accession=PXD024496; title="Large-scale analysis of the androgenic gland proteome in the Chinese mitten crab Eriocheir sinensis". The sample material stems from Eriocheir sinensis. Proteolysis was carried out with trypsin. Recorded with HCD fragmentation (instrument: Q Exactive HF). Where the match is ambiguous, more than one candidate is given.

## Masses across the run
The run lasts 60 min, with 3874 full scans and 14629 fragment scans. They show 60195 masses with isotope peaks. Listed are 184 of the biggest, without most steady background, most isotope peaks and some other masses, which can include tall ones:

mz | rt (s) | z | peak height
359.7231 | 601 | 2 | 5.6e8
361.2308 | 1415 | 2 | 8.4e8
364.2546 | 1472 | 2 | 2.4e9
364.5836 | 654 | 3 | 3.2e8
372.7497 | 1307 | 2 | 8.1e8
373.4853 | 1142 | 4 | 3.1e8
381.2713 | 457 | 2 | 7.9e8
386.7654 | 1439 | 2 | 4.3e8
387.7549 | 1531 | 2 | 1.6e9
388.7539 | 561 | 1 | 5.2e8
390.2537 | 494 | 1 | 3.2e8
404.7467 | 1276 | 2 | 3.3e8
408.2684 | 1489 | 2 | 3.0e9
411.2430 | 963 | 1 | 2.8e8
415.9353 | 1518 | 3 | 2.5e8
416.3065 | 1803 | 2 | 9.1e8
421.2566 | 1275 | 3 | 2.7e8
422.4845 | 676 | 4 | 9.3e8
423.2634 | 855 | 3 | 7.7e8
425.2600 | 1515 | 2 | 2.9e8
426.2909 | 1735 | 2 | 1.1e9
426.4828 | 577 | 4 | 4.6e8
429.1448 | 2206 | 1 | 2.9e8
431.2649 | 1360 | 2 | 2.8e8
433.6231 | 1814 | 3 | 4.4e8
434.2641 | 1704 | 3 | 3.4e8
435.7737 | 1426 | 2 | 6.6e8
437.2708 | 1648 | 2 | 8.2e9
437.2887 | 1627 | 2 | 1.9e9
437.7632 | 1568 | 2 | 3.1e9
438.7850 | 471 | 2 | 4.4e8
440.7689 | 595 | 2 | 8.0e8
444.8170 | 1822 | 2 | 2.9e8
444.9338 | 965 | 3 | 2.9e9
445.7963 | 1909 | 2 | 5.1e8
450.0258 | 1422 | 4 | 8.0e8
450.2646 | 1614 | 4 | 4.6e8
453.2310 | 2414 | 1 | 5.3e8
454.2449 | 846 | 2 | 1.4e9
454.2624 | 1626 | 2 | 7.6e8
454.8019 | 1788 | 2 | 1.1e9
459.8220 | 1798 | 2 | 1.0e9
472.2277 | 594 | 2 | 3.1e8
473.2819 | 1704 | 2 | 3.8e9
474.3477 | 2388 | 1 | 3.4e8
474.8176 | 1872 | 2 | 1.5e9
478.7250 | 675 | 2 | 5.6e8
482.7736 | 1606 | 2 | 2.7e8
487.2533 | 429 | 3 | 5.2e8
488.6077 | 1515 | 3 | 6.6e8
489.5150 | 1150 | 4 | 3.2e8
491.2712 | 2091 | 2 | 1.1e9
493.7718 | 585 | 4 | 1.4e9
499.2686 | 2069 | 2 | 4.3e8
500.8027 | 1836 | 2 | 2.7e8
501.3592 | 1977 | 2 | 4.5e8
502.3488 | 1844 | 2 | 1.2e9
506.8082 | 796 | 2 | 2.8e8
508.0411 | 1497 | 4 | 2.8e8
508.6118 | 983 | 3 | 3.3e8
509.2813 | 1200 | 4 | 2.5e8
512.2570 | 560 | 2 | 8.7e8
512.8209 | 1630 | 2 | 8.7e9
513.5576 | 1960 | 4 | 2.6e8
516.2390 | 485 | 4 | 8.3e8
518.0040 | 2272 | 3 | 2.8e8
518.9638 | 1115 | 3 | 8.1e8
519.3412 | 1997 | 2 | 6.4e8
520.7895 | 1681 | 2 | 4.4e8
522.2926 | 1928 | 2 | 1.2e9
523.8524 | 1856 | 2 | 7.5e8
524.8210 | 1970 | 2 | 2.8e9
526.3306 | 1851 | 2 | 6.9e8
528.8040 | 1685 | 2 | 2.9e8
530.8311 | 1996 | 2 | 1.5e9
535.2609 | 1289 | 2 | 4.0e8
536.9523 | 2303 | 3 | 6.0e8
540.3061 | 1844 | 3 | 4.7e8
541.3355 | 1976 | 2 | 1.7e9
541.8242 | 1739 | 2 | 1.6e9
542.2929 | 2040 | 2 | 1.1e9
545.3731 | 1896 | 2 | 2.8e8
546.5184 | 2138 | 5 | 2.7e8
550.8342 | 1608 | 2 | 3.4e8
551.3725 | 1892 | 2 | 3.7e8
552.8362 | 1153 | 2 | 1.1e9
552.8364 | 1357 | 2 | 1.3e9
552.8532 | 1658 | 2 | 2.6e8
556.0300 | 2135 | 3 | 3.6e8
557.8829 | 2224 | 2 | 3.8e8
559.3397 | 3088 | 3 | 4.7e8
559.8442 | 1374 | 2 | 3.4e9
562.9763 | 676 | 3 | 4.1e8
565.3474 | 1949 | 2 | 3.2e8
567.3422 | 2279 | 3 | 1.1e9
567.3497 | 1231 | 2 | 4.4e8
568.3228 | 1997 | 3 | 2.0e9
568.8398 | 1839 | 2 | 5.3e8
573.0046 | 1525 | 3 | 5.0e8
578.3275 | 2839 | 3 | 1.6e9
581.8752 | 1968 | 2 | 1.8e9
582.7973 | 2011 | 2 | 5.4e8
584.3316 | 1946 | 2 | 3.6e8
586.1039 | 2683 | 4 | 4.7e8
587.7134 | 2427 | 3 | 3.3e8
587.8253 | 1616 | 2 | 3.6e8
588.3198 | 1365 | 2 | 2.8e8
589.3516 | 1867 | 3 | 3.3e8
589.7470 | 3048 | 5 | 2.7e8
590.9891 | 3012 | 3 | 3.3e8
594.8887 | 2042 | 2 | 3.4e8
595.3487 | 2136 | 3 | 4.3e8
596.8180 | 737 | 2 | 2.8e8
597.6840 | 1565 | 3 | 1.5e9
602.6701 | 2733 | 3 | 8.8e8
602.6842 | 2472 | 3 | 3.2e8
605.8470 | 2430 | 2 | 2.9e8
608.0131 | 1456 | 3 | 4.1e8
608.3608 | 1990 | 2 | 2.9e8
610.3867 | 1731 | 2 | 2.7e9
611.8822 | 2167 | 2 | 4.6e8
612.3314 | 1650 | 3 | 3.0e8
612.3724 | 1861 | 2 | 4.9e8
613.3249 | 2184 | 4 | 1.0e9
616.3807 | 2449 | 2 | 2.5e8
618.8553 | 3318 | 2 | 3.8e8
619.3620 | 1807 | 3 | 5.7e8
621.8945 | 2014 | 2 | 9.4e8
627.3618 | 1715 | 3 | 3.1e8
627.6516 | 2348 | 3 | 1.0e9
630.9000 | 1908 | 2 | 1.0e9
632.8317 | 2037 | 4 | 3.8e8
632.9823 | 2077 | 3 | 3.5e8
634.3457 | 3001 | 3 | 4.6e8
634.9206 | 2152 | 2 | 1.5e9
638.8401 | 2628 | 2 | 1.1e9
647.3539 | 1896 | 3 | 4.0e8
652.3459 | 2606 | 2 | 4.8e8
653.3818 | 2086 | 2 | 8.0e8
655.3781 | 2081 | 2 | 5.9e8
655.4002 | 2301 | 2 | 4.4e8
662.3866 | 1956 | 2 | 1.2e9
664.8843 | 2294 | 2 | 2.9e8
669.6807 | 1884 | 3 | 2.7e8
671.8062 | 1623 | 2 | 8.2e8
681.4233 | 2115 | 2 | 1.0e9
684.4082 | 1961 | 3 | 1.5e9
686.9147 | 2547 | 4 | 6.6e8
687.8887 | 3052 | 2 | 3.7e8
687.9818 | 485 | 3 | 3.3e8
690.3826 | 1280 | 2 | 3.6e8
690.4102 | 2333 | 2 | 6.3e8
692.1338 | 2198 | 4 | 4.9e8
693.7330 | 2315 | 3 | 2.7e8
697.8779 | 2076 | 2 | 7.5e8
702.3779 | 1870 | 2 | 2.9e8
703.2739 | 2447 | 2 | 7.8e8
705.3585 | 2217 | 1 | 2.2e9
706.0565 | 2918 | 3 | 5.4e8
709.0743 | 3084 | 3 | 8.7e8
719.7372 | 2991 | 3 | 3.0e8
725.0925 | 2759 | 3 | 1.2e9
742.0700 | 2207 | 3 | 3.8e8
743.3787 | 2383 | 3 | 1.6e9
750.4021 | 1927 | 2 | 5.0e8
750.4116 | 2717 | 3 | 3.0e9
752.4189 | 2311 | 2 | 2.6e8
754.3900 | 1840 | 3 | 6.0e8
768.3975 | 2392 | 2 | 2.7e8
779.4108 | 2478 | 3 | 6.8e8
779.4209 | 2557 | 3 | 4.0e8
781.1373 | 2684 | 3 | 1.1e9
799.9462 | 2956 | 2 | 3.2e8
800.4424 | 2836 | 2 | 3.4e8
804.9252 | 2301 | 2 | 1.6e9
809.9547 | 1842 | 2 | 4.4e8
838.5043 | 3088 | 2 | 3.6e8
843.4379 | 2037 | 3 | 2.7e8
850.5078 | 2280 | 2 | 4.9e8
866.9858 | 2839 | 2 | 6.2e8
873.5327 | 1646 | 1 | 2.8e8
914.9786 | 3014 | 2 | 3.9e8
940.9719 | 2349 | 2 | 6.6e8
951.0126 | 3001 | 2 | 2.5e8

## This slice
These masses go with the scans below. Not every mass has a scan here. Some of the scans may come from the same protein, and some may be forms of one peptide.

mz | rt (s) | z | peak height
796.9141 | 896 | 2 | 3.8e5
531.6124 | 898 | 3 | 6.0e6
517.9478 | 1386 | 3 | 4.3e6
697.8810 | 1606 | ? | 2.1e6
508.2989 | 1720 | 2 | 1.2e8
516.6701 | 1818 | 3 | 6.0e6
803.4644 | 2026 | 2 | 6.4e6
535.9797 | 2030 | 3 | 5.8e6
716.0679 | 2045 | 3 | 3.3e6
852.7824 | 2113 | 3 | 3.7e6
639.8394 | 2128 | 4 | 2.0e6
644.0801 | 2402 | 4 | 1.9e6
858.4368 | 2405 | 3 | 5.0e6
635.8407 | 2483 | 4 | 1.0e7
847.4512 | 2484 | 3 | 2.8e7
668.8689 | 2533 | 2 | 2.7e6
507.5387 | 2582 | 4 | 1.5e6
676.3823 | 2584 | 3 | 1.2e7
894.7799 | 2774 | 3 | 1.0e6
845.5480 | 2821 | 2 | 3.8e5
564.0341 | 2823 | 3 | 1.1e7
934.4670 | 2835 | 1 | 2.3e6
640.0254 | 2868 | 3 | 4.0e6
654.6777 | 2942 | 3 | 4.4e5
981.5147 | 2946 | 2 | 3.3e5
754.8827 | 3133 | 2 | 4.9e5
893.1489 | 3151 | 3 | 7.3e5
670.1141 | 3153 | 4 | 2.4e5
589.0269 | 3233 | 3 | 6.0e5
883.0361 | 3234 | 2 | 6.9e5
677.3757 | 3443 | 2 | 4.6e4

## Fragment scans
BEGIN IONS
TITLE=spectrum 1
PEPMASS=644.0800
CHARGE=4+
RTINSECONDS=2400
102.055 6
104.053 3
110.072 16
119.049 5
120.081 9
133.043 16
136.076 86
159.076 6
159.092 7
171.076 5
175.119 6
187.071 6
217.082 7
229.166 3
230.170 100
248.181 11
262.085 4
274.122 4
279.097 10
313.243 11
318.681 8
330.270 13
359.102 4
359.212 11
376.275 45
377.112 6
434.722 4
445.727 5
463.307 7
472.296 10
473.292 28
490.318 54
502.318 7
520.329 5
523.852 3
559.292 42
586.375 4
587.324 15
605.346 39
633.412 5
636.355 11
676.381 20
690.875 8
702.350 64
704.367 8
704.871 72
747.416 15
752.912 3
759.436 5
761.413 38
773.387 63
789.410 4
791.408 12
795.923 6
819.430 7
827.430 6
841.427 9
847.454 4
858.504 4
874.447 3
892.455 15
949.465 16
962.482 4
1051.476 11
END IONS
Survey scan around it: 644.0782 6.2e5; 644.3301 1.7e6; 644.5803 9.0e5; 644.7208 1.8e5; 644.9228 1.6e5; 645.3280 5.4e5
Plausible peptides:
1. [+229.1629]-EIDDAYN[+0.9840]K[+229.1629]LC[+57.0215]TDADNK[+229.1629] - 0.99
Peak labels:
imm. E: 102.055
imm. C(cam): 133.043
imm. Y: 136.076
int(DA-CO): 159.076
int(DA): 187.071
int(TD): 217.082
tag ion: 230.170
int(C[+57.0215]T): 262.085
int(LC[+57.0215]): 274.122
int(YN[+0.9840]): 279.097
int(C[+57.0215]TD-H2O): 359.102
b1: 359.212
y1: 376.275
int(C[+57.0215]TD): 377.112
b2: 472.296
y2-NH3: 473.292
y2: 490.318
int(N[+0.9840]K[+229.1629]L): 586.375
b3: 587.324
y3: 605.346
int(YN[+0.9840]K[+229.1629]): 636.355
y4: 676.381
b4: 702.350
b8^2: 704.871
b9^2: 761.413
b5: 773.387
y5: 791.408
y10^2: 819.430
b10^2: 841.427
y6-H2O: 874.447
y6: 892.455
b12^2: 949.465
b7: 1051.476

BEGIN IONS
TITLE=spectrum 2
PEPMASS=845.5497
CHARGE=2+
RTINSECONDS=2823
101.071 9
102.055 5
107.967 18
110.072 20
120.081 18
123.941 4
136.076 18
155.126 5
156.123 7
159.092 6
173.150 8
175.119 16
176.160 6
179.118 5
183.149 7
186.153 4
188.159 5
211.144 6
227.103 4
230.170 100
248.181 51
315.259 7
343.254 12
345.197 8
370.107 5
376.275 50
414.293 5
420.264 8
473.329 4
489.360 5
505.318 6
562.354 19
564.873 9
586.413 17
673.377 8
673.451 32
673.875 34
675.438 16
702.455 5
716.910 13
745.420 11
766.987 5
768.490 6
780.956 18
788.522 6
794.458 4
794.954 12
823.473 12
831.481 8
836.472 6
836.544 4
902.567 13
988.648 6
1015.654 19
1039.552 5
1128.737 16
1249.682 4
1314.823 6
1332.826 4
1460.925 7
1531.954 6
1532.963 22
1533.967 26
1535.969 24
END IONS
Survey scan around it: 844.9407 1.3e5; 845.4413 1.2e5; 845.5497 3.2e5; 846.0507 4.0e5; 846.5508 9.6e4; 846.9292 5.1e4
Plausible peptides:
1. [+229.1629]-DK[+229.1629]SLILWK[+229.1629] - 0.99
Peak labels:
imm. W: 159.092
tag ion: 230.170
b1: 345.197
y1: 376.275
y2: 562.354
b6^2: 564.873
y7^2: 673.451
y3: 675.438
b2: 702.455
y4: 788.522
precursor-H2O^2: 836.544
b4: 902.567
b5: 1015.654
b6: 1128.737
b7: 1314.823

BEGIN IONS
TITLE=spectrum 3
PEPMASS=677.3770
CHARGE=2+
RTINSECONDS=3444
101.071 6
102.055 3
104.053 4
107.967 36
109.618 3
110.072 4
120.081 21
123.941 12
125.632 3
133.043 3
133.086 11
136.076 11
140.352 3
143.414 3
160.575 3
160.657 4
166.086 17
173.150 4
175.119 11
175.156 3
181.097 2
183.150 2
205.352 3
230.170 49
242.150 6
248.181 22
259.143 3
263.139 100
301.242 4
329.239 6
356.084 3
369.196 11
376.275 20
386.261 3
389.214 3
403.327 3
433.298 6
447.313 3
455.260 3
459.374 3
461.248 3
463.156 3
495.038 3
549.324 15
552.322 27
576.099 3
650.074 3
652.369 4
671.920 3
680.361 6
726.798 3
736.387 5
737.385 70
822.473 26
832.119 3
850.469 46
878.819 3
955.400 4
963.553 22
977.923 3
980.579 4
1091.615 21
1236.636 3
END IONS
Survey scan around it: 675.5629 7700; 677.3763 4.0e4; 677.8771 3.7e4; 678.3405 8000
Plausible peptides:
1. [+229.1629]-VGYMGILQPF - 0.99
Peak labels:
imm. Q: 101.071
imm. M: 104.053
imm. F: 120.081
imm. Y: 136.076
y1: 166.086
tag ion: 230.170
int(LQ): 242.150
y2: 263.139
a1: 301.242
b1: 329.239
b2: 386.261
b3: 549.324
a4: 652.369
b4: 680.361
b5: 737.385
a6: 822.473
b6: 850.469
b7: 963.553
b8: 1091.615

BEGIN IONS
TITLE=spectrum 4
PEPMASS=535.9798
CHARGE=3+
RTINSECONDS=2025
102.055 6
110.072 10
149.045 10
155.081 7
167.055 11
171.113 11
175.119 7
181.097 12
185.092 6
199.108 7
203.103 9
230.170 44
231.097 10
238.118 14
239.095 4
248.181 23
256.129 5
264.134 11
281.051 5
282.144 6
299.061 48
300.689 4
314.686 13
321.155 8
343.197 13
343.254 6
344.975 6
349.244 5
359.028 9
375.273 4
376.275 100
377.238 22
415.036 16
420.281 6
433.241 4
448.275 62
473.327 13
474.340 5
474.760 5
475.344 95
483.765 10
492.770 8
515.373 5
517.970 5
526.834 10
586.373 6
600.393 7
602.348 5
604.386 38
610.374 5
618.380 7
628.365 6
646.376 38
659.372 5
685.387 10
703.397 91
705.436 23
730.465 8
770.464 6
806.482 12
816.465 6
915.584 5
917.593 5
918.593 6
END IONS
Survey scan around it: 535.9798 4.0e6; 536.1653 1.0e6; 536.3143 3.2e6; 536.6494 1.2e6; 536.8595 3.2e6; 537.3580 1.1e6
Plausible peptides:
1. [+229.1629]-FAPTGPTTEVK[+229.1629] - 0.99
Peak labels:
imm. E: 102.055
int(GP): 155.081
int(PT-CO): 171.113
int(PT-H2O): 181.097
int(TT-H2O): 185.092
int(PT): 199.108
int(TT): 203.103
tag ion: 230.170
int(TE): 231.097
int(PTG-H2O): 238.118
int(PTG): 256.129
a1: 349.244
y1: 376.275
b1: 377.238
a2: 420.281
b2: 448.275
y2: 475.344
y3-H2O: 586.373
y3: 604.386
a4: 618.380
b4-H2O: 628.365
b4: 646.376
b5-H2O: 685.387
b5: 703.397
y4: 705.436
y5: 806.482

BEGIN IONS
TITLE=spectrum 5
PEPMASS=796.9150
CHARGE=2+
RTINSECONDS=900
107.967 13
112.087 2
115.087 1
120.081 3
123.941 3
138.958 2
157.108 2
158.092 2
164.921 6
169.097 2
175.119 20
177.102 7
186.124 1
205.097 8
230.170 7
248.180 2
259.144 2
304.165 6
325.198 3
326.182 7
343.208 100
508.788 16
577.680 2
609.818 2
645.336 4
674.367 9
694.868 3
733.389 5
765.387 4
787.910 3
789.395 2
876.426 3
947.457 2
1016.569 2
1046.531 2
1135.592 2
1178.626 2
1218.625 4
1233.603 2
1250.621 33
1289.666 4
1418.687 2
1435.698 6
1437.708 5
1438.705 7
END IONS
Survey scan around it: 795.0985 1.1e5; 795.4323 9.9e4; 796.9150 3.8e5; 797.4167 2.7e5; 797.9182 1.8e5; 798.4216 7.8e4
Plausible peptides:
1. GFVASDSK[+229.1629]NDPAR - 0.99
Peak labels:
imm. R-NH3: 112.087
imm. F: 120.081
y1-H2O: 157.108
y1-NH3: 158.092
int(PA): 169.097
y1: 175.119
a2: 177.102
b2: 205.097
tag ion: 230.170
b3: 304.165
y3-H2O: 325.198
y3-NH3: 326.182
y3: 343.208
y7^2: 508.788
y9^2: 609.818
y10^2: 645.336
int(DSK[+229.1629]N): 674.367
y11^2: 694.868
precursor-H2O^2: 787.910
y7: 1016.569
b9: 1135.592
y9: 1218.625
b10-NH3: 1233.603
b10: 1250.621
y10: 1289.666

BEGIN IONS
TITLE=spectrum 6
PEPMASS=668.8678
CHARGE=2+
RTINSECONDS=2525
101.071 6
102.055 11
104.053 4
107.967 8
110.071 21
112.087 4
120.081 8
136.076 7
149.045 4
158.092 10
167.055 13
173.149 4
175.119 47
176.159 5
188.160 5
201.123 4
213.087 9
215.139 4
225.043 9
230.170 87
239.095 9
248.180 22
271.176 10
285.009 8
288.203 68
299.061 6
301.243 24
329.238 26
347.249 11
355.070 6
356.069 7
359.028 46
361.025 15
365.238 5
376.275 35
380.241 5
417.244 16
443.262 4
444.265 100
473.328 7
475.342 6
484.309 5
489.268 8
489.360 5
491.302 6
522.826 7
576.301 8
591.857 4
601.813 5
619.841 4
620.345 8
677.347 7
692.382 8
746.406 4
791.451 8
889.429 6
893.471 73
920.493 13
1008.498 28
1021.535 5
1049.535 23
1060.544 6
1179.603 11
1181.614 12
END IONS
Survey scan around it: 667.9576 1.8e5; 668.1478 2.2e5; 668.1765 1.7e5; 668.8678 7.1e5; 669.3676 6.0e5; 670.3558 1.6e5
Plausible peptides:
1. [+229.1629]-VN[+0.9840]FTVEEIR - 0.99
Peak labels:
imm. E: 102.055
imm. R-NH3: 112.087
imm. F: 120.081
y1-NH3: 158.092
y1: 175.119
int(TV): 201.123
tag ion: 230.170
y2-NH3: 271.176
y2: 288.203
a1: 301.243
b1: 329.238
y3: 417.244
b2: 444.265
b4: 692.382
y6: 746.406
b5: 791.451
y7: 893.471
b6: 920.493
y8: 1008.498
a7: 1021.535
b7: 1049.535

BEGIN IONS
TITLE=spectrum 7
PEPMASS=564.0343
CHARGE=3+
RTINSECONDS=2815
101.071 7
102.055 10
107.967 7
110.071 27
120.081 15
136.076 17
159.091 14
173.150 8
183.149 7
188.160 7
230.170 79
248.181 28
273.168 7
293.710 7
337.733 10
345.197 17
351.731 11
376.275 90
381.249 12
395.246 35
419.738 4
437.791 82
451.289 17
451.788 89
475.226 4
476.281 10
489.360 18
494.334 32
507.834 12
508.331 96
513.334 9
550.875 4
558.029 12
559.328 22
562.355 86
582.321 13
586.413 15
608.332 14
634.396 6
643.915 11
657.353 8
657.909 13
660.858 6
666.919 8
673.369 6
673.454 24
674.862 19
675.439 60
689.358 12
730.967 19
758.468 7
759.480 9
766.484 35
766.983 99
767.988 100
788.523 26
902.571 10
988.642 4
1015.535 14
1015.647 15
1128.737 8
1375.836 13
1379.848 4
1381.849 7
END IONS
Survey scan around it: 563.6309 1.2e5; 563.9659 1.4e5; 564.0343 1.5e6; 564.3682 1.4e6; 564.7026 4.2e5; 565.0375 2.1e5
Same neutral mass as scan 2, at another charge and at about the same time. Shared peaks include that scan's b4, b5, b6, y1, y2, y3, y4 and y7^2.
Plausible peptides:
1. [+229.1629]-DK[+229.1629]SLILWK[+229.1629] - 0.99
Peak labels:
imm. W: 159.091
tag ion: 230.170
y2-NH3^2: 273.168
b1: 345.197
b2^2: 351.731
y1: 376.275
b3^2: 395.246
b4^2: 451.788
b5^2: 508.331
precursor-H2O^3: 558.029
y2: 562.355
b7^2: 657.909
y7^2: 673.454
y3: 675.439
y4: 788.523
b4: 902.571
y6: 988.642
b5: 1015.647
b6: 1128.737

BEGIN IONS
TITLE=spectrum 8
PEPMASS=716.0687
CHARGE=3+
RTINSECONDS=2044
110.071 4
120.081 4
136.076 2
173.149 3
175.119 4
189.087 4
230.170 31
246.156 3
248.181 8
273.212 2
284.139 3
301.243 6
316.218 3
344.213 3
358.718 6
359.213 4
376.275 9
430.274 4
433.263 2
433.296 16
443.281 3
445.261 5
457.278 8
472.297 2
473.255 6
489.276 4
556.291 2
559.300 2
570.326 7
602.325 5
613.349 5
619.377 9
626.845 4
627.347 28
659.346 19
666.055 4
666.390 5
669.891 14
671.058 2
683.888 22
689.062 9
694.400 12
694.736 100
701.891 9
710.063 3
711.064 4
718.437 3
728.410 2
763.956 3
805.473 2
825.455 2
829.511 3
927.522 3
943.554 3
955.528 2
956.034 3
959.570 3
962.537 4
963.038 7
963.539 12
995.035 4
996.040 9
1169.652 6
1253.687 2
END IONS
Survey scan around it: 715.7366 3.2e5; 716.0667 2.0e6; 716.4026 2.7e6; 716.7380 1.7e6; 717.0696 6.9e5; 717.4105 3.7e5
Plausible peptides:
1. [+229.1629]-NEM[+15.9949]K[+229.1629]PENIPWGK[+229.1629] - 0.99
Peak labels:
tag ion: 230.170
a1: 316.218
b1: 344.213
y4^2: 358.718
y1: 376.275
y2: 433.296
a2: 445.261
b2: 473.255
b4^2: 489.276
b3-CH4SO: 556.291
b6^2: 602.325
y3: 619.377
b7^2: 659.346
precursor-CH4SO^3: 694.736
precursor-H2O^3: 710.063
y9^2: 763.956
y5: 829.511
y6: 943.554
y8: 1169.652
b7-CH4SO: 1253.687

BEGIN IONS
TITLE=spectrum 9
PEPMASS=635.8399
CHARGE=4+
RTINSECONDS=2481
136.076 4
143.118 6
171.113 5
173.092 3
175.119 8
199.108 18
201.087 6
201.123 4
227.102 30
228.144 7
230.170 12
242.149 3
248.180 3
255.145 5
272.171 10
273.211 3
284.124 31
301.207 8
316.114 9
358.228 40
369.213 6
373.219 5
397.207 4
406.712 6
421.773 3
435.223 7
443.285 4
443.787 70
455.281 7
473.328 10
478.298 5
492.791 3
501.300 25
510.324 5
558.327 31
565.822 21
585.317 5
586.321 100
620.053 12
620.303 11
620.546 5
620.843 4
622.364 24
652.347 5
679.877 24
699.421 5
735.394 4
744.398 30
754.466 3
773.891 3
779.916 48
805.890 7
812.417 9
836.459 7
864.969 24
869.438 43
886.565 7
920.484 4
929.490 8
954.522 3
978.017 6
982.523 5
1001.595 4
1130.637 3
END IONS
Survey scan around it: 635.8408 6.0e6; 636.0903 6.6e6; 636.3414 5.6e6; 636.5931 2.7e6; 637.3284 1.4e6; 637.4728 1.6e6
Plausible peptides:
1. [+229.1629]-AGPMPEGLAEDIEN[+0.9840]GK[+229.1629]VTPR - 0.99
Peak labels:
int(GL-CO): 143.118
int(GL): 171.113
int(AE-CO): 173.092
y1: 175.119
int(TP): 199.108
int(AE): 201.087
int(VT): 201.123
int(PE): 227.102
tag ion: 230.170
int(GLA): 242.149
y2-NH3: 255.145
y2: 272.171
a1: 273.211
int(PEG): 284.124
b1: 301.207
int(AED): 316.114
b2: 358.228
y3: 373.219
int(PEGL): 397.207
y6^2: 443.787
b3: 455.281
y7-NH3^2: 492.791
y7^2: 501.300
a4: 558.327
y8^2: 565.822
b4: 586.321
y9^2: 622.364
y16^3: 652.347
y10^2: 679.877
y11-H2O^2: 735.394
y11^2: 744.398
y12^2: 779.916
b6: 812.417
y13^2: 836.459
y14^2: 864.969
b7: 869.438
y6: 886.565
y15-H2O^2: 920.484
y15^2: 929.490
a8: 954.522
y16^2: 978.017
b8: 982.523
y7: 1001.595
y8: 1130.637

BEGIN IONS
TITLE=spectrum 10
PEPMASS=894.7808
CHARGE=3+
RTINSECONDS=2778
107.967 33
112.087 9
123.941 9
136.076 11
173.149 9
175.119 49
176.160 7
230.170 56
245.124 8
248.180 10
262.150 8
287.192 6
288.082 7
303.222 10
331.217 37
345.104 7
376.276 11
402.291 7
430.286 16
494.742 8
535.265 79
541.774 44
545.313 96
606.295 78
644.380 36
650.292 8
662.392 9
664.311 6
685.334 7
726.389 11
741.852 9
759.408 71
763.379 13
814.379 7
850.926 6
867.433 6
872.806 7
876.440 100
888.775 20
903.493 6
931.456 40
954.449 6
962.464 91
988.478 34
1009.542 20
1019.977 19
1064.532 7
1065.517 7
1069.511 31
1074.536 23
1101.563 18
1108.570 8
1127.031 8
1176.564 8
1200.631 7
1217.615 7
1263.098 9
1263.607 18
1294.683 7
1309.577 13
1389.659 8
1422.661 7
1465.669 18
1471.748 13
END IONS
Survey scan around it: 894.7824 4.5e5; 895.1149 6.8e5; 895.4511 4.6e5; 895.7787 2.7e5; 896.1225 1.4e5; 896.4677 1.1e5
Plausible peptides:
1. [+229.1629]-TVDVN[+0.9840]GDGLVGVDEYRLDC[+57.0215]ISR - 0.99
Peak labels:
imm. R-NH3: 112.087
imm. Y: 136.076
y1: 175.119
tag ion: 230.170
y2-NH3: 245.124
y2: 262.150
int(N[+0.9840]GD): 288.082
a1: 303.222
b1: 331.217
int(N[+0.9840]GDG): 345.104
a2: 402.291
b2: 430.286
y4: 535.265
y8^2: 541.774
b3: 545.313
y9^2: 606.295
b4: 644.380
y5: 650.292
y12^2: 741.852
b5: 759.408
y6: 763.379
y15-H2O^2: 867.433
y15^2: 876.440
precursor-H2O^3: 888.775
b7: 931.456
y17^2: 962.464
b8: 988.478
y18^2: 1019.977
y8-H2O: 1064.532
y8-NH3: 1065.517
y19^2: 1069.511
b18^2: 1074.536
b9: 1101.563
y20^2: 1127.031
y21^2: 1176.564
b10: 1200.631
y10-NH3: 1309.577
y12-NH3: 1465.669
b13: 1471.748

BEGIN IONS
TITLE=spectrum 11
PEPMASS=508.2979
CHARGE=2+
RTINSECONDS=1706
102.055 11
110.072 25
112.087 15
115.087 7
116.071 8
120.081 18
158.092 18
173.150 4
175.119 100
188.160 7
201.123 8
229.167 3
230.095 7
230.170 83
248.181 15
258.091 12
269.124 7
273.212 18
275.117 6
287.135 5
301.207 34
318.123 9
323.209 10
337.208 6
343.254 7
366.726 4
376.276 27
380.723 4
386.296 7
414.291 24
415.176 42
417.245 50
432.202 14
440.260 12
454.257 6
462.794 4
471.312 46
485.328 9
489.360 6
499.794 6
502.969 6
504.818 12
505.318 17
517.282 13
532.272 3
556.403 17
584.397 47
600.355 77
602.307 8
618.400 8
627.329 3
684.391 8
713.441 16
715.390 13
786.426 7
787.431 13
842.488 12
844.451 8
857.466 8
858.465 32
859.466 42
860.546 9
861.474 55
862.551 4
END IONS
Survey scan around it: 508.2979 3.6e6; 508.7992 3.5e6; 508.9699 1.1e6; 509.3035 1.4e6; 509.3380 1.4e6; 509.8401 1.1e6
Plausible peptides:
1. [+229.1629]-ALGLPC[+57.0215]R - 0.90
Peak labels:
imm. R-NH3: 112.087
y1-NH3: 158.092
y1: 175.119
tag ion: 230.170
a1: 273.212
b1: 301.207
y2-NH3: 318.123
a2: 386.296
b2: 414.291
y3-NH3: 415.176
y3: 432.202
b3: 471.312
a4: 556.403
b4: 584.397
y5: 602.307
y6: 715.390

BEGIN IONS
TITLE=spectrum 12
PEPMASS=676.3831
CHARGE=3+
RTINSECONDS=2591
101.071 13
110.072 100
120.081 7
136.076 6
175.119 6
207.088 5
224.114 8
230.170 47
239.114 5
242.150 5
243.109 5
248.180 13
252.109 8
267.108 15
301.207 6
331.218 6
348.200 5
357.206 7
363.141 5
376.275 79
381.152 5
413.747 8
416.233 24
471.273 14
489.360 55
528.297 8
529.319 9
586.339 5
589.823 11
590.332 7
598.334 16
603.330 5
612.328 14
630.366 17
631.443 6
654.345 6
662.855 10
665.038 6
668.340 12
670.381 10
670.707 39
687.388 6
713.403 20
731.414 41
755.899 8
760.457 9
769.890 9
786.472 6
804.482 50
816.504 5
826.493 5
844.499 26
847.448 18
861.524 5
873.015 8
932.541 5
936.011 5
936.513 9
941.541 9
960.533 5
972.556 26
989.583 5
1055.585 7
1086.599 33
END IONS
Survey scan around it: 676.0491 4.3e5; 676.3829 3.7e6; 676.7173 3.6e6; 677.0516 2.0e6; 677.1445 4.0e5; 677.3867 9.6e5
Plausible peptides:
1. [+229.1629]-ADLTTLQNHEWIK[+229.1629] - 0.99
Peak labels:
imm. Q: 101.071
imm. H: 110.072
int(NH-CO): 224.114
tag ion: 230.170
int(HE-CO): 239.114
int(LQ): 242.150
int(QN): 243.109
int(NH): 252.109
int(HE): 267.108
b1: 301.207
int(NHE-H2O): 363.141
y1: 376.275
int(NHE): 381.152
b2: 416.233
y5^2: 471.273
y2: 489.360
y6^2: 528.297
b3: 529.319
b9-H2O^2: 603.330
b9^2: 612.328
b4: 630.366
b10-NH3^2: 668.340
precursor-H2O^3: 670.381
precursor-NH3^3: 670.707
b5-H2O: 713.403
b5: 731.414
b11^2: 769.890
y4-H2O: 786.472
y4: 804.482
a6: 816.504
b6-H2O: 826.493
b6: 844.499
y5: 941.541
b7: 972.556
y6: 1055.585
b8: 1086.599

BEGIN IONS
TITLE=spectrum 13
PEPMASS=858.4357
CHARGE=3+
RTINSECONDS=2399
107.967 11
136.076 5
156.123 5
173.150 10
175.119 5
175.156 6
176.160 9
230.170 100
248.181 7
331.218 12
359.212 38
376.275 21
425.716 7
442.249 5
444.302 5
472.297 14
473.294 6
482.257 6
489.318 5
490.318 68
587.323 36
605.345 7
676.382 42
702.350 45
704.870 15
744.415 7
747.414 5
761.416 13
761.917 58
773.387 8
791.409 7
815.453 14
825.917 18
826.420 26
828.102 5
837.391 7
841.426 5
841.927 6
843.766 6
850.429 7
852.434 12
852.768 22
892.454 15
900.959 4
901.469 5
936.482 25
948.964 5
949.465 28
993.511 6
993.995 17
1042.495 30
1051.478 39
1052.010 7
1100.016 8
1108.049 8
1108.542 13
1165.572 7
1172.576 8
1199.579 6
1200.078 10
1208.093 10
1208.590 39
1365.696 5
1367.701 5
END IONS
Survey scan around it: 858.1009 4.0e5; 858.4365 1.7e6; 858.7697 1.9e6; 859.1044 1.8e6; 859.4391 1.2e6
Same neutral mass as scan 1, at another charge and at about the same time. Shared peaks include scan 1's b10^2, b12^2, y1, y2, y3, y4, y5 and y6.
Plausible peptides:
1. [+229.1629]-EIDDAYN[+0.9840]K[+229.1629]LC[+57.0215]TDADNK[+229.1629] - 0.99
Peak labels:
imm. Y: 136.076
tag ion: 230.170
a1: 331.218
b1: 359.212
y1: 376.275
a2: 444.302
b2: 472.297
y2-NH3: 473.294
y2: 490.318
b3: 587.323
y3: 605.345
y4: 676.382
b4: 702.350
b8^2: 704.870
b9^2: 761.416
y9^2: 761.917
b5: 773.387
y5: 791.409
b10^2: 841.426
b10^2+i: 841.927
precursor-H2O^3: 852.434
precursor-NH3^3: 852.768
y6: 892.454
y11^2: 900.959
y11^2+i: 901.469
y12^2: 936.482
b12^2: 949.465
y13^2: 993.995
b14^2: 1042.495
b7: 1051.478
y15^2: 1108.049
y15^2+i: 1108.542
y8: 1165.572

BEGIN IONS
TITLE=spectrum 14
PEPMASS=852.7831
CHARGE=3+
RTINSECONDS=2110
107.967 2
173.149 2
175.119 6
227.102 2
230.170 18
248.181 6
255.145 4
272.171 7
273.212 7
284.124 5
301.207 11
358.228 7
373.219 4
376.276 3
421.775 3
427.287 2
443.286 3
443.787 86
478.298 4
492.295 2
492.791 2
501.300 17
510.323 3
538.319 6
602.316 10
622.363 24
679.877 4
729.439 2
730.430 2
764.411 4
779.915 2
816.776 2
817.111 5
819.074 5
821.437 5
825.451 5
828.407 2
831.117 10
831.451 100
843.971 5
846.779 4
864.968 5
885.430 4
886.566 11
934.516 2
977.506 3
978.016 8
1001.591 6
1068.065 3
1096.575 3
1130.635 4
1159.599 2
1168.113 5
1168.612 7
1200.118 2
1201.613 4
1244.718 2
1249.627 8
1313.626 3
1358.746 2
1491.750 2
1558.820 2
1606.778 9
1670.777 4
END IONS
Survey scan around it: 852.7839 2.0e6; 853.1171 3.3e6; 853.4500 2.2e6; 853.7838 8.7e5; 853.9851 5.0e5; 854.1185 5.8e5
Compared with scan 9, this peptide measures about 16.00 Da heavier. The peaks in common include scan 9's y7, y7^2, y8, y9^2, y10^2, y12^2, y14^2 and y16^2. Moved by the same mass: that scan's b4 to 602.316, b6 to 828.407, b7 to 885.430.
Plausible peptides:
1. [+229.1629]-AGPM[+15.9949]PEGLAEDIEN[+0.9840]GK[+229.1629]VTPR - 0.98
Peak labels:
y1: 175.119
int(PE): 227.102
tag ion: 230.170
y2-NH3: 255.145
y2: 272.171
a1: 273.212
int(PEG): 284.124
b1: 301.207
b2: 358.228
y3: 373.219
a3: 427.287
y6^2: 443.787
y7-H2O^2: 492.295
y7-NH3^2: 492.791
y7^2: 501.300
b4-CH4SO: 538.319
b4: 602.316
y9^2: 622.363
y10^2: 679.877
b6-CH4SO: 764.411
y12^2: 779.915
b7-CH4SO: 821.437
b6: 828.407
precursor-CH4SO^3: 831.451
precursor-H2O^3: 846.779
y14^2: 864.968
b7: 885.430
y6: 886.566
b8-CH4SO: 934.516
y16^2: 978.016
y7: 1001.591
y8: 1130.635
b11-CH4SO: 1249.627
b11: 1313.626
y10: 1358.746
b13-CH4SO: 1491.750
y12: 1558.820
b14-CH4SO: 1606.778
b14: 1670.777

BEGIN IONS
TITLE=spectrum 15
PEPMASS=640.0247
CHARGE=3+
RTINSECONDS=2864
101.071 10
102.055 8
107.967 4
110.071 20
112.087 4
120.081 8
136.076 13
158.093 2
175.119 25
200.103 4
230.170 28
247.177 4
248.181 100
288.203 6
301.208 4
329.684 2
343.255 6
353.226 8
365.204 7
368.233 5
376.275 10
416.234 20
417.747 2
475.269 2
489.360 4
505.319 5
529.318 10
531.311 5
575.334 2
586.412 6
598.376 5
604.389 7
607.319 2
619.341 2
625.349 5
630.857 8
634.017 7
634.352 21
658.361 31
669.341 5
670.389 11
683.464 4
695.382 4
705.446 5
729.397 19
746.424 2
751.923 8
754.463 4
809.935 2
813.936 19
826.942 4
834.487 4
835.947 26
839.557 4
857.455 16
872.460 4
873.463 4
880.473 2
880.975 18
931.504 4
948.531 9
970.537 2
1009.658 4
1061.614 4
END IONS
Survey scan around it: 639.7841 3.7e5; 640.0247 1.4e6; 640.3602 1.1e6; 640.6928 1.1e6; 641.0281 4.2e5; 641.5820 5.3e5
Plausible peptides:
1. [+229.1629]-ADLEAQVQSLK[+229.1629]EE - 0.99
Peak labels:
imm. Q: 101.071
imm. E: 102.055
tag ion: 230.170
b1: 301.208
b2: 416.234
y5^2: 417.747
b3: 529.318
y7^2: 531.311
y9^2: 630.857
precursor-H2O^3: 634.017
y3: 634.352
b4: 658.361
y10^2: 695.382
b5: 729.397
y11^2: 751.923
y5: 834.487
b6: 857.455
y7: 1061.614

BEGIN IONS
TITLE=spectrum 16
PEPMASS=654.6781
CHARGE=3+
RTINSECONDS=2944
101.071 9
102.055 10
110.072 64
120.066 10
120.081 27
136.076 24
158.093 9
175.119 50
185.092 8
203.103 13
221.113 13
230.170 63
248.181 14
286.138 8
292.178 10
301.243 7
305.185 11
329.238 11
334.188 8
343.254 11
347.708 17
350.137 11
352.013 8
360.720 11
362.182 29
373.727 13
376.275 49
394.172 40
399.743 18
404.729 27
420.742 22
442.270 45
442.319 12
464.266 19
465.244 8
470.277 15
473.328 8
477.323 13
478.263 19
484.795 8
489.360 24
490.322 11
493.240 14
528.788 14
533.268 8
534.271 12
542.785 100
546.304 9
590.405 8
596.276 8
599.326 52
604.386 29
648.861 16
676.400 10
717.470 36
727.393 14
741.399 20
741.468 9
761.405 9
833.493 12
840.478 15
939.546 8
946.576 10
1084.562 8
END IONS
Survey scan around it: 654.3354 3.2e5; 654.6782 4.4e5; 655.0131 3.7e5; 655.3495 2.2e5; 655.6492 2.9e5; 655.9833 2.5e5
Plausible peptides:
1. [+229.1629]-VLHDNFEIVQGLM[+15.9949]TT - 0.99
Peak labels:
imm. Q: 101.071
y1-H2O: 102.055
imm. H: 110.072
y1: 120.066
imm. F: 120.081
y2-H2O: 203.103
y2: 221.113
tag ion: 230.170
a1: 301.243
b1: 329.238
b4^2: 347.708
y3-H2O: 350.137
b5^2: 404.729
b2: 442.319
b6^2: 478.263
b7-NH3^2: 534.271
b7^2: 542.785
b8^2: 599.326
b9^2: 648.861
b4-H2O: 676.400
b11^2: 741.399
b7: 1084.562

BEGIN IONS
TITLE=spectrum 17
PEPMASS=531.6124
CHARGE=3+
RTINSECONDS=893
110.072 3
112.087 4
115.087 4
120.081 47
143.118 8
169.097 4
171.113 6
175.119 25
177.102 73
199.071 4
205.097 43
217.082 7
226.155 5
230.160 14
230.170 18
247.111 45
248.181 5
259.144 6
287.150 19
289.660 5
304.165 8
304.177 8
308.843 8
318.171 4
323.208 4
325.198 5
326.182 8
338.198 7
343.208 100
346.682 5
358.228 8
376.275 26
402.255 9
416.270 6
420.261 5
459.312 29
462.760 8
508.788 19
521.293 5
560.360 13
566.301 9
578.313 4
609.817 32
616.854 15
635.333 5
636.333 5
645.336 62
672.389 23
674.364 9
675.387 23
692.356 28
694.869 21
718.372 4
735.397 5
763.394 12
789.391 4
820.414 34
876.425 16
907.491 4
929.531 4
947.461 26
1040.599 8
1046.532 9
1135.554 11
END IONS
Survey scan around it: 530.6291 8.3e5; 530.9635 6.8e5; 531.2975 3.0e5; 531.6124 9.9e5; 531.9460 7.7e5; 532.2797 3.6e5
Same neutral mass as scan 5, at another charge and at about the same time. Shared peaks include that scan's b2, b3, y1, y3, y7^2, y9^2, y10^2 and y11^2.
Plausible peptides:
1. GFVASDSK[+229.1629]NDPAR - 0.99
Peak labels:
imm. R-NH3: 112.087
imm. F: 120.081
int(VA-CO): 143.118
int(PA): 169.097
int(VA): 171.113
y1: 175.119
a2: 177.102
b2: 205.097
tag ion: 230.170
b3: 304.165
y3-H2O: 325.198
y3-NH3: 326.182
y3: 343.208
y7^2: 508.788
y8^2: 566.301
y9^2: 609.817
y10-H2O^2: 636.333
y10^2: 645.336
int(DSK[+229.1629]N): 674.364
y11^2: 694.869
y6: 929.531

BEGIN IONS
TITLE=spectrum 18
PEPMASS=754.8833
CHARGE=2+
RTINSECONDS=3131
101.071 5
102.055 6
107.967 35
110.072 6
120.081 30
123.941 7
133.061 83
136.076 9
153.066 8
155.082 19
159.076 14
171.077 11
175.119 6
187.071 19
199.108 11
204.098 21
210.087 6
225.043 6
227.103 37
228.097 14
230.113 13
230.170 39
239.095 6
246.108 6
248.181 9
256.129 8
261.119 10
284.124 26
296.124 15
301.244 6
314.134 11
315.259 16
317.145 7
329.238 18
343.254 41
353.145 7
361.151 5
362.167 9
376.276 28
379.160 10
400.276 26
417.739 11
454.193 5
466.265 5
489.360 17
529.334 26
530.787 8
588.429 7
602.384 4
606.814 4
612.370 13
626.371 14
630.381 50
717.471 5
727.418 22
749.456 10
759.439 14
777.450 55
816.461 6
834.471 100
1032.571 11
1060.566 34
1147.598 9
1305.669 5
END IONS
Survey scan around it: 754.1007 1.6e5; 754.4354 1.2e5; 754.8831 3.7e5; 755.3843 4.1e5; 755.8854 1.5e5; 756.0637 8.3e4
Plausible peptides:
1. [+229.1629]-IWTFGPESTGAN - 0.99
Peak labels:
imm. E: 102.055
imm. F: 120.081
y1: 133.061
int(GP): 155.082
int(TG): 159.076
y2-NH3: 187.071
int(PE-CO): 199.108
y2: 204.098
int(PE): 227.103
int(STG-H2O): 228.097
int(TGA): 230.113
tag ion: 230.170
int(STG): 246.108
y3: 261.119
int(GPE): 284.124
int(PES-H2O): 296.124
int(PES): 314.134
a1: 315.259
int(STGA): 317.145
b1: 343.254
y4: 362.167
b2: 529.334
a3: 602.384
b3-H2O: 612.370
b3: 630.381
a4: 749.456
b4-H2O: 759.439
b4: 777.450
b5-H2O: 816.461
b5: 834.471
a7: 1032.571
b7: 1060.566
b8: 1147.598
b10: 1305.669

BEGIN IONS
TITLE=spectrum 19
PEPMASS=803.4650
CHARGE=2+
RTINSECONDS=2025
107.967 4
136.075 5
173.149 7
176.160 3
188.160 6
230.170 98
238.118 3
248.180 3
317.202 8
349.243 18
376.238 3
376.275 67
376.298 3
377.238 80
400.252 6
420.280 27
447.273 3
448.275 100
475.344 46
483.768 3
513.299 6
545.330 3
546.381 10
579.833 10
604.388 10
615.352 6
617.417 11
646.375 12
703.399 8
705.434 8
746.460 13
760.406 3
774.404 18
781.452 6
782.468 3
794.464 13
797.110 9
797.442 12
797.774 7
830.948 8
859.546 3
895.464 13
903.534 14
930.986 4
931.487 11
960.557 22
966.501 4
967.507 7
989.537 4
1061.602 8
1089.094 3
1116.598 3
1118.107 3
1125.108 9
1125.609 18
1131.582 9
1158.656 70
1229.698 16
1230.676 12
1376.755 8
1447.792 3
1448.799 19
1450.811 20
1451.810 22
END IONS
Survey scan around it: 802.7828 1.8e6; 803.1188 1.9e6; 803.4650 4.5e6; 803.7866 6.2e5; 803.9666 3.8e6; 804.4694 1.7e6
The same neutral mass as scan 4, in a different charge state and at about the same time. Shared peaks include that scan's b1, b2, b4, b5, y1, y2, y3 and y4.
Plausible peptides:
1. [+229.1629]-FAPTGPTTEVK[+229.1629] - 0.99
Peak labels:
tag ion: 230.170
a1: 349.243
y1: 376.275
b1: 377.238
a2: 420.280
b2: 448.275
y2: 475.344
b3: 545.330
y9^2: 579.833
y3: 604.388
y10^2: 615.352
b4: 646.375
b5: 703.399
y4: 705.434
precursor-H2O^2: 794.464
y6: 903.534
y7: 960.557
y8: 1061.602
b9: 1131.582
y9: 1158.656
y10: 1229.698

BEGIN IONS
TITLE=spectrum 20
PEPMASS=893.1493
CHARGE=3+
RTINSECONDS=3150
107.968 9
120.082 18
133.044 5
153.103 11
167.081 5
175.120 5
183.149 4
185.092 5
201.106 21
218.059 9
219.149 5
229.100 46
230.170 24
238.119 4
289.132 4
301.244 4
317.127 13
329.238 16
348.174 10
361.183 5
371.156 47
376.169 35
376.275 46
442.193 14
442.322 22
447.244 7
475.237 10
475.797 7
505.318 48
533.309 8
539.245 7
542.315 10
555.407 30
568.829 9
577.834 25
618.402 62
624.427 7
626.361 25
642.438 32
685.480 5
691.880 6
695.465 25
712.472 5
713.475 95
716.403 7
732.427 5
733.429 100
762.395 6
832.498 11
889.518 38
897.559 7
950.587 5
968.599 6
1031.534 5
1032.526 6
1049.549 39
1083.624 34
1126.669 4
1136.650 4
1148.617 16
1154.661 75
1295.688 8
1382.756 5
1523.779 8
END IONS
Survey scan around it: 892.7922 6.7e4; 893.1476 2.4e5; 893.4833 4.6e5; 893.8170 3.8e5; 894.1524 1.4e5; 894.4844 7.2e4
Plausible peptides:
1. [+229.1629]-VIISAPSADAPMFVC[+57.0215]GVN[+0.9840]LEK[+229.1629] - 0.99
Peak labels:
imm. F: 120.082
imm. C(cam): 133.044
int(PS-H2O): 167.081
int(PS): 185.092
int(PM-CO): 201.106
int(C[+57.0215]G): 218.059
int(PM): 229.100
tag ion: 230.170
a1: 301.244
int(VC[+57.0215]G): 317.127
b1: 329.238
int(PSAD): 371.156
int(PMF): 376.169
y1: 376.275
int(PSADA): 442.193
b2: 442.322
int(PMFV): 475.237
y2: 505.318
int(PSADAP): 539.245
b3: 555.407
y3: 618.402
b4-H2O: 624.427
b4: 642.438
a5: 685.480
b5-H2O: 695.465
b5: 713.475
y4-NH3: 716.403
y4: 733.429
y11^2: 762.395
y5: 832.498
y6: 889.518
b7: 897.559
b8-H2O: 950.587
b8: 968.599
y7-H2O: 1031.534
y7-NH3: 1032.526
y7: 1049.549
b9: 1083.624
a10: 1126.669
b10-H2O: 1136.650
y8: 1148.617
b10: 1154.661
y9: 1295.688
b12: 1382.756
y11: 1523.779

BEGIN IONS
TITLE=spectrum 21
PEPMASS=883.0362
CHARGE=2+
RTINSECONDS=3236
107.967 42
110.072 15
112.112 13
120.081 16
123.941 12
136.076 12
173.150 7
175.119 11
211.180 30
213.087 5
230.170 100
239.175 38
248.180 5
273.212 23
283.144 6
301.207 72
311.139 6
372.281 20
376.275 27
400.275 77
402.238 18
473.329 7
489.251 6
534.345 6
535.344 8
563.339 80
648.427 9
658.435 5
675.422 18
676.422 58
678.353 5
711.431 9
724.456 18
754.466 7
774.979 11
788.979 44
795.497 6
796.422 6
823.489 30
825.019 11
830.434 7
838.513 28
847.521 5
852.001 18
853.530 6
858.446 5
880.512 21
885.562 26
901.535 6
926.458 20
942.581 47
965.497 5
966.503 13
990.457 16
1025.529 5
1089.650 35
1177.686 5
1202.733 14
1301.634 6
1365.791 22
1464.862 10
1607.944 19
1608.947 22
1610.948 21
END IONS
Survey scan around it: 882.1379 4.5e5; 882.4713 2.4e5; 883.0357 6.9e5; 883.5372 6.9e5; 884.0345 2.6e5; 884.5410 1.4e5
Plausible peptides:
1. [+229.1629]-AVYLFGPLK[+229.1629]EVA - 0.99
Peak labels:
imm. F: 120.081
imm. Y: 136.076
tag ion: 230.170
a1: 273.212
b1: 301.207
a2: 372.281
b2: 400.275
a3: 535.344
b3: 563.339
a4: 648.427
y4: 675.422
b4: 676.422
b9^2: 724.456
b10^2: 788.979
a5: 795.497
b5: 823.489
b11^2: 838.513
b6: 880.512
y6: 885.562
y7: 942.581
y8: 1089.650
y9: 1202.733
y10: 1365.791
y11: 1464.862

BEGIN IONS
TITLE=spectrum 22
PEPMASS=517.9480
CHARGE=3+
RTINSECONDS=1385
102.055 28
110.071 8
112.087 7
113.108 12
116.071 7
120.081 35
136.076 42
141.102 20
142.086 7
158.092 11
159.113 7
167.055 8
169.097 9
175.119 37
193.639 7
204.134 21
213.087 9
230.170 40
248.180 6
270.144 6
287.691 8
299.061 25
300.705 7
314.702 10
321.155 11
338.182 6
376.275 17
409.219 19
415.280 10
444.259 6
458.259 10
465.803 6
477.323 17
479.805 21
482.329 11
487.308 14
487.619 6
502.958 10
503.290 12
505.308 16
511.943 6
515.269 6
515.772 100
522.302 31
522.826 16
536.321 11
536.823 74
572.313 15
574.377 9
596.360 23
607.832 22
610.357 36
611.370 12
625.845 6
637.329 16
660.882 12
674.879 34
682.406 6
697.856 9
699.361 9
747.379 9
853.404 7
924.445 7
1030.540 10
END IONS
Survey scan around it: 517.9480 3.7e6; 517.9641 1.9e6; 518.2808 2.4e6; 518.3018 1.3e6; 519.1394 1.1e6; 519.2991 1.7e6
Plausible peptides:
1. [+229.1629]-RIEASEDIAYR - 0.99
Peak labels:
imm. E: 102.055
imm. R-NH3: 112.087
imm. Y: 136.076
y1-NH3: 158.092
y1: 175.119
b1^2: 193.639
tag ion: 230.170
b3^2: 314.702
y2-NH3: 321.155
y2: 338.182
y3: 409.219
b6^2: 458.259
b2-NH3: 482.329
precursor-H2O^3: 511.943
b7^2: 515.772
y4: 522.302
b8^2: 572.313
b9^2: 607.832
b3-NH3: 611.370
y5: 637.329
b4-NH3: 682.406
y7: 853.404
y8: 924.445
b7: 1030.540

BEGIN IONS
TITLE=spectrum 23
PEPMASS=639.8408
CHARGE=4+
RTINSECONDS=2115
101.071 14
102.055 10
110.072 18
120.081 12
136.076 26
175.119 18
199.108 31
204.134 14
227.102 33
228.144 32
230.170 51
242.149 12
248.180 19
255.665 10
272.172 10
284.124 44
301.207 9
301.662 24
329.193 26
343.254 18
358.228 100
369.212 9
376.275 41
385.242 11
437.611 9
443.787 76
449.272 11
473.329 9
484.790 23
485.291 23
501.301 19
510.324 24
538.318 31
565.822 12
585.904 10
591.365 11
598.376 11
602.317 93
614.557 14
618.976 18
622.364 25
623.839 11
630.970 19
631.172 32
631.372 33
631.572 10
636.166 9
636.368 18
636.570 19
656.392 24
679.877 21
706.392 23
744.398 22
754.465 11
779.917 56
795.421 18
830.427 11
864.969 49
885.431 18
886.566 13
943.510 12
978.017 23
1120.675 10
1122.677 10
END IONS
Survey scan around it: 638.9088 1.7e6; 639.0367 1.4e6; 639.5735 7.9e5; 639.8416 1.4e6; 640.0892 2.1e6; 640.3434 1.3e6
Same neutral mass as scan 14, at another charge and at about the same time. Shared peaks include that scan's y6, y6^2, y7^2, y9^2, y10^2, y12^2, y14^2 and y16^2.
Plausible peptides:
1. [+229.1629]-AGPM[+15.9949]PEGLAEDIEN[+0.9840]GK[+229.1629]VTPR - 0.99
Peak labels:
imm. E: 102.055
y1: 175.119
tag ion: 230.170
int(GLA): 242.149
y2: 272.172
int(PEG): 284.124
b1: 301.207
b2: 358.228
y6^2: 443.787
y7^2: 501.301
b4-CH4SO: 538.318
y8^2: 565.822
b4: 602.317
y9^2: 622.364
precursor-CH4SO^4: 623.839
y10^2: 679.877
y11^2: 744.398
y12^2: 779.917
y14^2: 864.969
b7: 885.431
y6: 886.566
y16^2: 978.017

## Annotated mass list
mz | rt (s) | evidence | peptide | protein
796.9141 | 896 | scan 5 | GFVASDSK[+229.1629]NDPAR | Elongation factor 1-alpha (A0A2D1N515)
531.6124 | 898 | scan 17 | GFVASDSK[+229.1629]NDPAR | Elongation factor 1-alpha (A0A2D1N515)
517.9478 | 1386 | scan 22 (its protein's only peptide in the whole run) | [+229.1629]-RIEASEDIAYR | Prohibitin (I1E3K0) (rests on one peptide)
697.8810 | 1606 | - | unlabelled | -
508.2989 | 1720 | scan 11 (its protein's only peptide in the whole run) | [+229.1629]-ALGLPC[+57.0215]R | protein-glutamine gamma-glutamyltransferase (A0A0P0II04) (rests on one peptide)
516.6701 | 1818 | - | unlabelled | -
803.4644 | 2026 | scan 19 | [+229.1629]-FAPTGPTTEVK[+229.1629] | Elongation factor 1-alpha (A0A2D1N515)
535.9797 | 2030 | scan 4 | [+229.1629]-FAPTGPTTEVK[+229.1629] | Elongation factor 1-alpha (A0A2D1N515)
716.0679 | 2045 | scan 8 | [+229.1629]-NEM[+15.9949]K[+229.1629]PENIPWGK[+229.1629] | Glyceraldehyde-3-phosphate dehydrogenase (D7RF64)
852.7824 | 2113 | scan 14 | [+229.1629]-AGPM[+15.9949]PEGLAEDIEN[+0.9840]GK[+229.1629]VTPR | EF2
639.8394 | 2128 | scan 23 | [+229.1629]-AGPM[+15.9949]PEGLAEDIEN[+0.9840]GK[+229.1629]VTPR | EF2
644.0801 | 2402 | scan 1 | [+229.1629]-EIDDAYN[+0.9840]K[+229.1629]LC[+57.0215]TDADNK[+229.1629] | SCPb
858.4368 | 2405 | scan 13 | [+229.1629]-EIDDAYN[+0.9840]K[+229.1629]LC[+57.0215]TDADNK[+229.1629] | SCPb
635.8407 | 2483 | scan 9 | [+229.1629]-AGPMPEGLAEDIEN[+0.9840]GK[+229.1629]VTPR | EF2
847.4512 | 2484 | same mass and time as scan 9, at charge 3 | [+229.1629]-AGPMPEGLAEDIEN[+0.9840]GK[+229.1629]VTPR | EF2
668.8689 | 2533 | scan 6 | [+229.1629]-VN[+0.9840]FTVEEIR | EF2
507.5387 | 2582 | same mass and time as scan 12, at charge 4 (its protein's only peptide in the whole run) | [+229.1629]-ADLTTLQNHEWIK[+229.1629] | mitogen-activated protein kinase kinase (A0A0U1WR14) (rests on one peptide)
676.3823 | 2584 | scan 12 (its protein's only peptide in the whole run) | [+229.1629]-ADLTTLQNHEWIK[+229.1629] | mitogen-activated protein kinase kinase (A0A0U1WR14) (rests on one peptide)
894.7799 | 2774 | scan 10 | [+229.1629]-TVDVN[+0.9840]GDGLVGVDEYRLDC[+57.0215]ISR | a variant or close relative of SCPb
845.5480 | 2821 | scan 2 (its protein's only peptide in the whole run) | [+229.1629]-DK[+229.1629]SLILWK[+229.1629] | Small ribosomal subunit protein RACK1 (A0A0N9EIN2) (rests on one peptide)
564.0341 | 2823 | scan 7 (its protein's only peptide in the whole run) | [+229.1629]-DK[+229.1629]SLILWK[+229.1629] | Small ribosomal subunit protein RACK1 (A0A0N9EIN2) (rests on one peptide)
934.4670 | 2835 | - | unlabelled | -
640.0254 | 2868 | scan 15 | [+229.1629]-ADLEAQVQSLK[+229.1629]EE | -
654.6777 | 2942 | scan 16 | [+229.1629]-VLHDNFEIVQGLM[+15.9949]TT | Glyceraldehyde-3-phosphate dehydrogenase (D7RF64)
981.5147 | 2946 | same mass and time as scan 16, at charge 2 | [+229.1629]-VLHDNFEIVQGLM[+15.9949]TT | Glyceraldehyde-3-phosphate dehydrogenase (D7RF64)
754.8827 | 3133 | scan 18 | [+229.1629]-IWTFGPESTGAN | EF2
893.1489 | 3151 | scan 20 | [+229.1629]-VIISAPSADAPMFVC[+57.0215]GVN[+0.9840]LEK[+229.1629] | Glyceraldehyde-3-phosphate dehydrogenase (D7RF64)
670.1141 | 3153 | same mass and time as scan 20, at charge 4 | [+229.1629]-VIISAPSADAPMFVC[+57.0215]GVN[+0.9840]LEK[+229.1629] | Glyceraldehyde-3-phosphate dehydrogenase (D7RF64)
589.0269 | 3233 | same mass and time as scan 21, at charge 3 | [+229.1629]-AVYLFGPLK[+229.1629]EVA | SCPb
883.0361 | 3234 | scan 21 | [+229.1629]-AVYLFGPLK[+229.1629]EVA | SCPb
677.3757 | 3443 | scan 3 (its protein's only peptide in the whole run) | [+229.1629]-VGYMGILQPF | ND1 (rests on one peptide)

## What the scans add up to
- Scans 1, 10, 13 and 21: 3 peptides of Sarcoplasmic calcium-binding protein variant b (SCPb, A0A0B5JGW7, Eriocheir sinensis) or of its close relatives.
- Scans 4, 5, 17 and 19: 2 peptides of Elongation factor 1-alpha (A0A2D1N515, Eriocheir sinensis). These scans cover residues 280-290 and 323-335 of its 461 residues.
- Scans 6, 9, 14, 18 and 23: 3 peptides of Elongation factor 2 (EF2, I0CF14, Eriocheir sinensis). These scans cover residues 2-10, 592-611 and 635-646 of its 846 residues.
- Scans 8, 16 and 20: 3 peptides of Glyceraldehyde-3-phosphate dehydrogenase (D7RF64, Eriocheir sinensis). These scans cover residues 75-86, 116-136 and 160-174 of its 333 residues.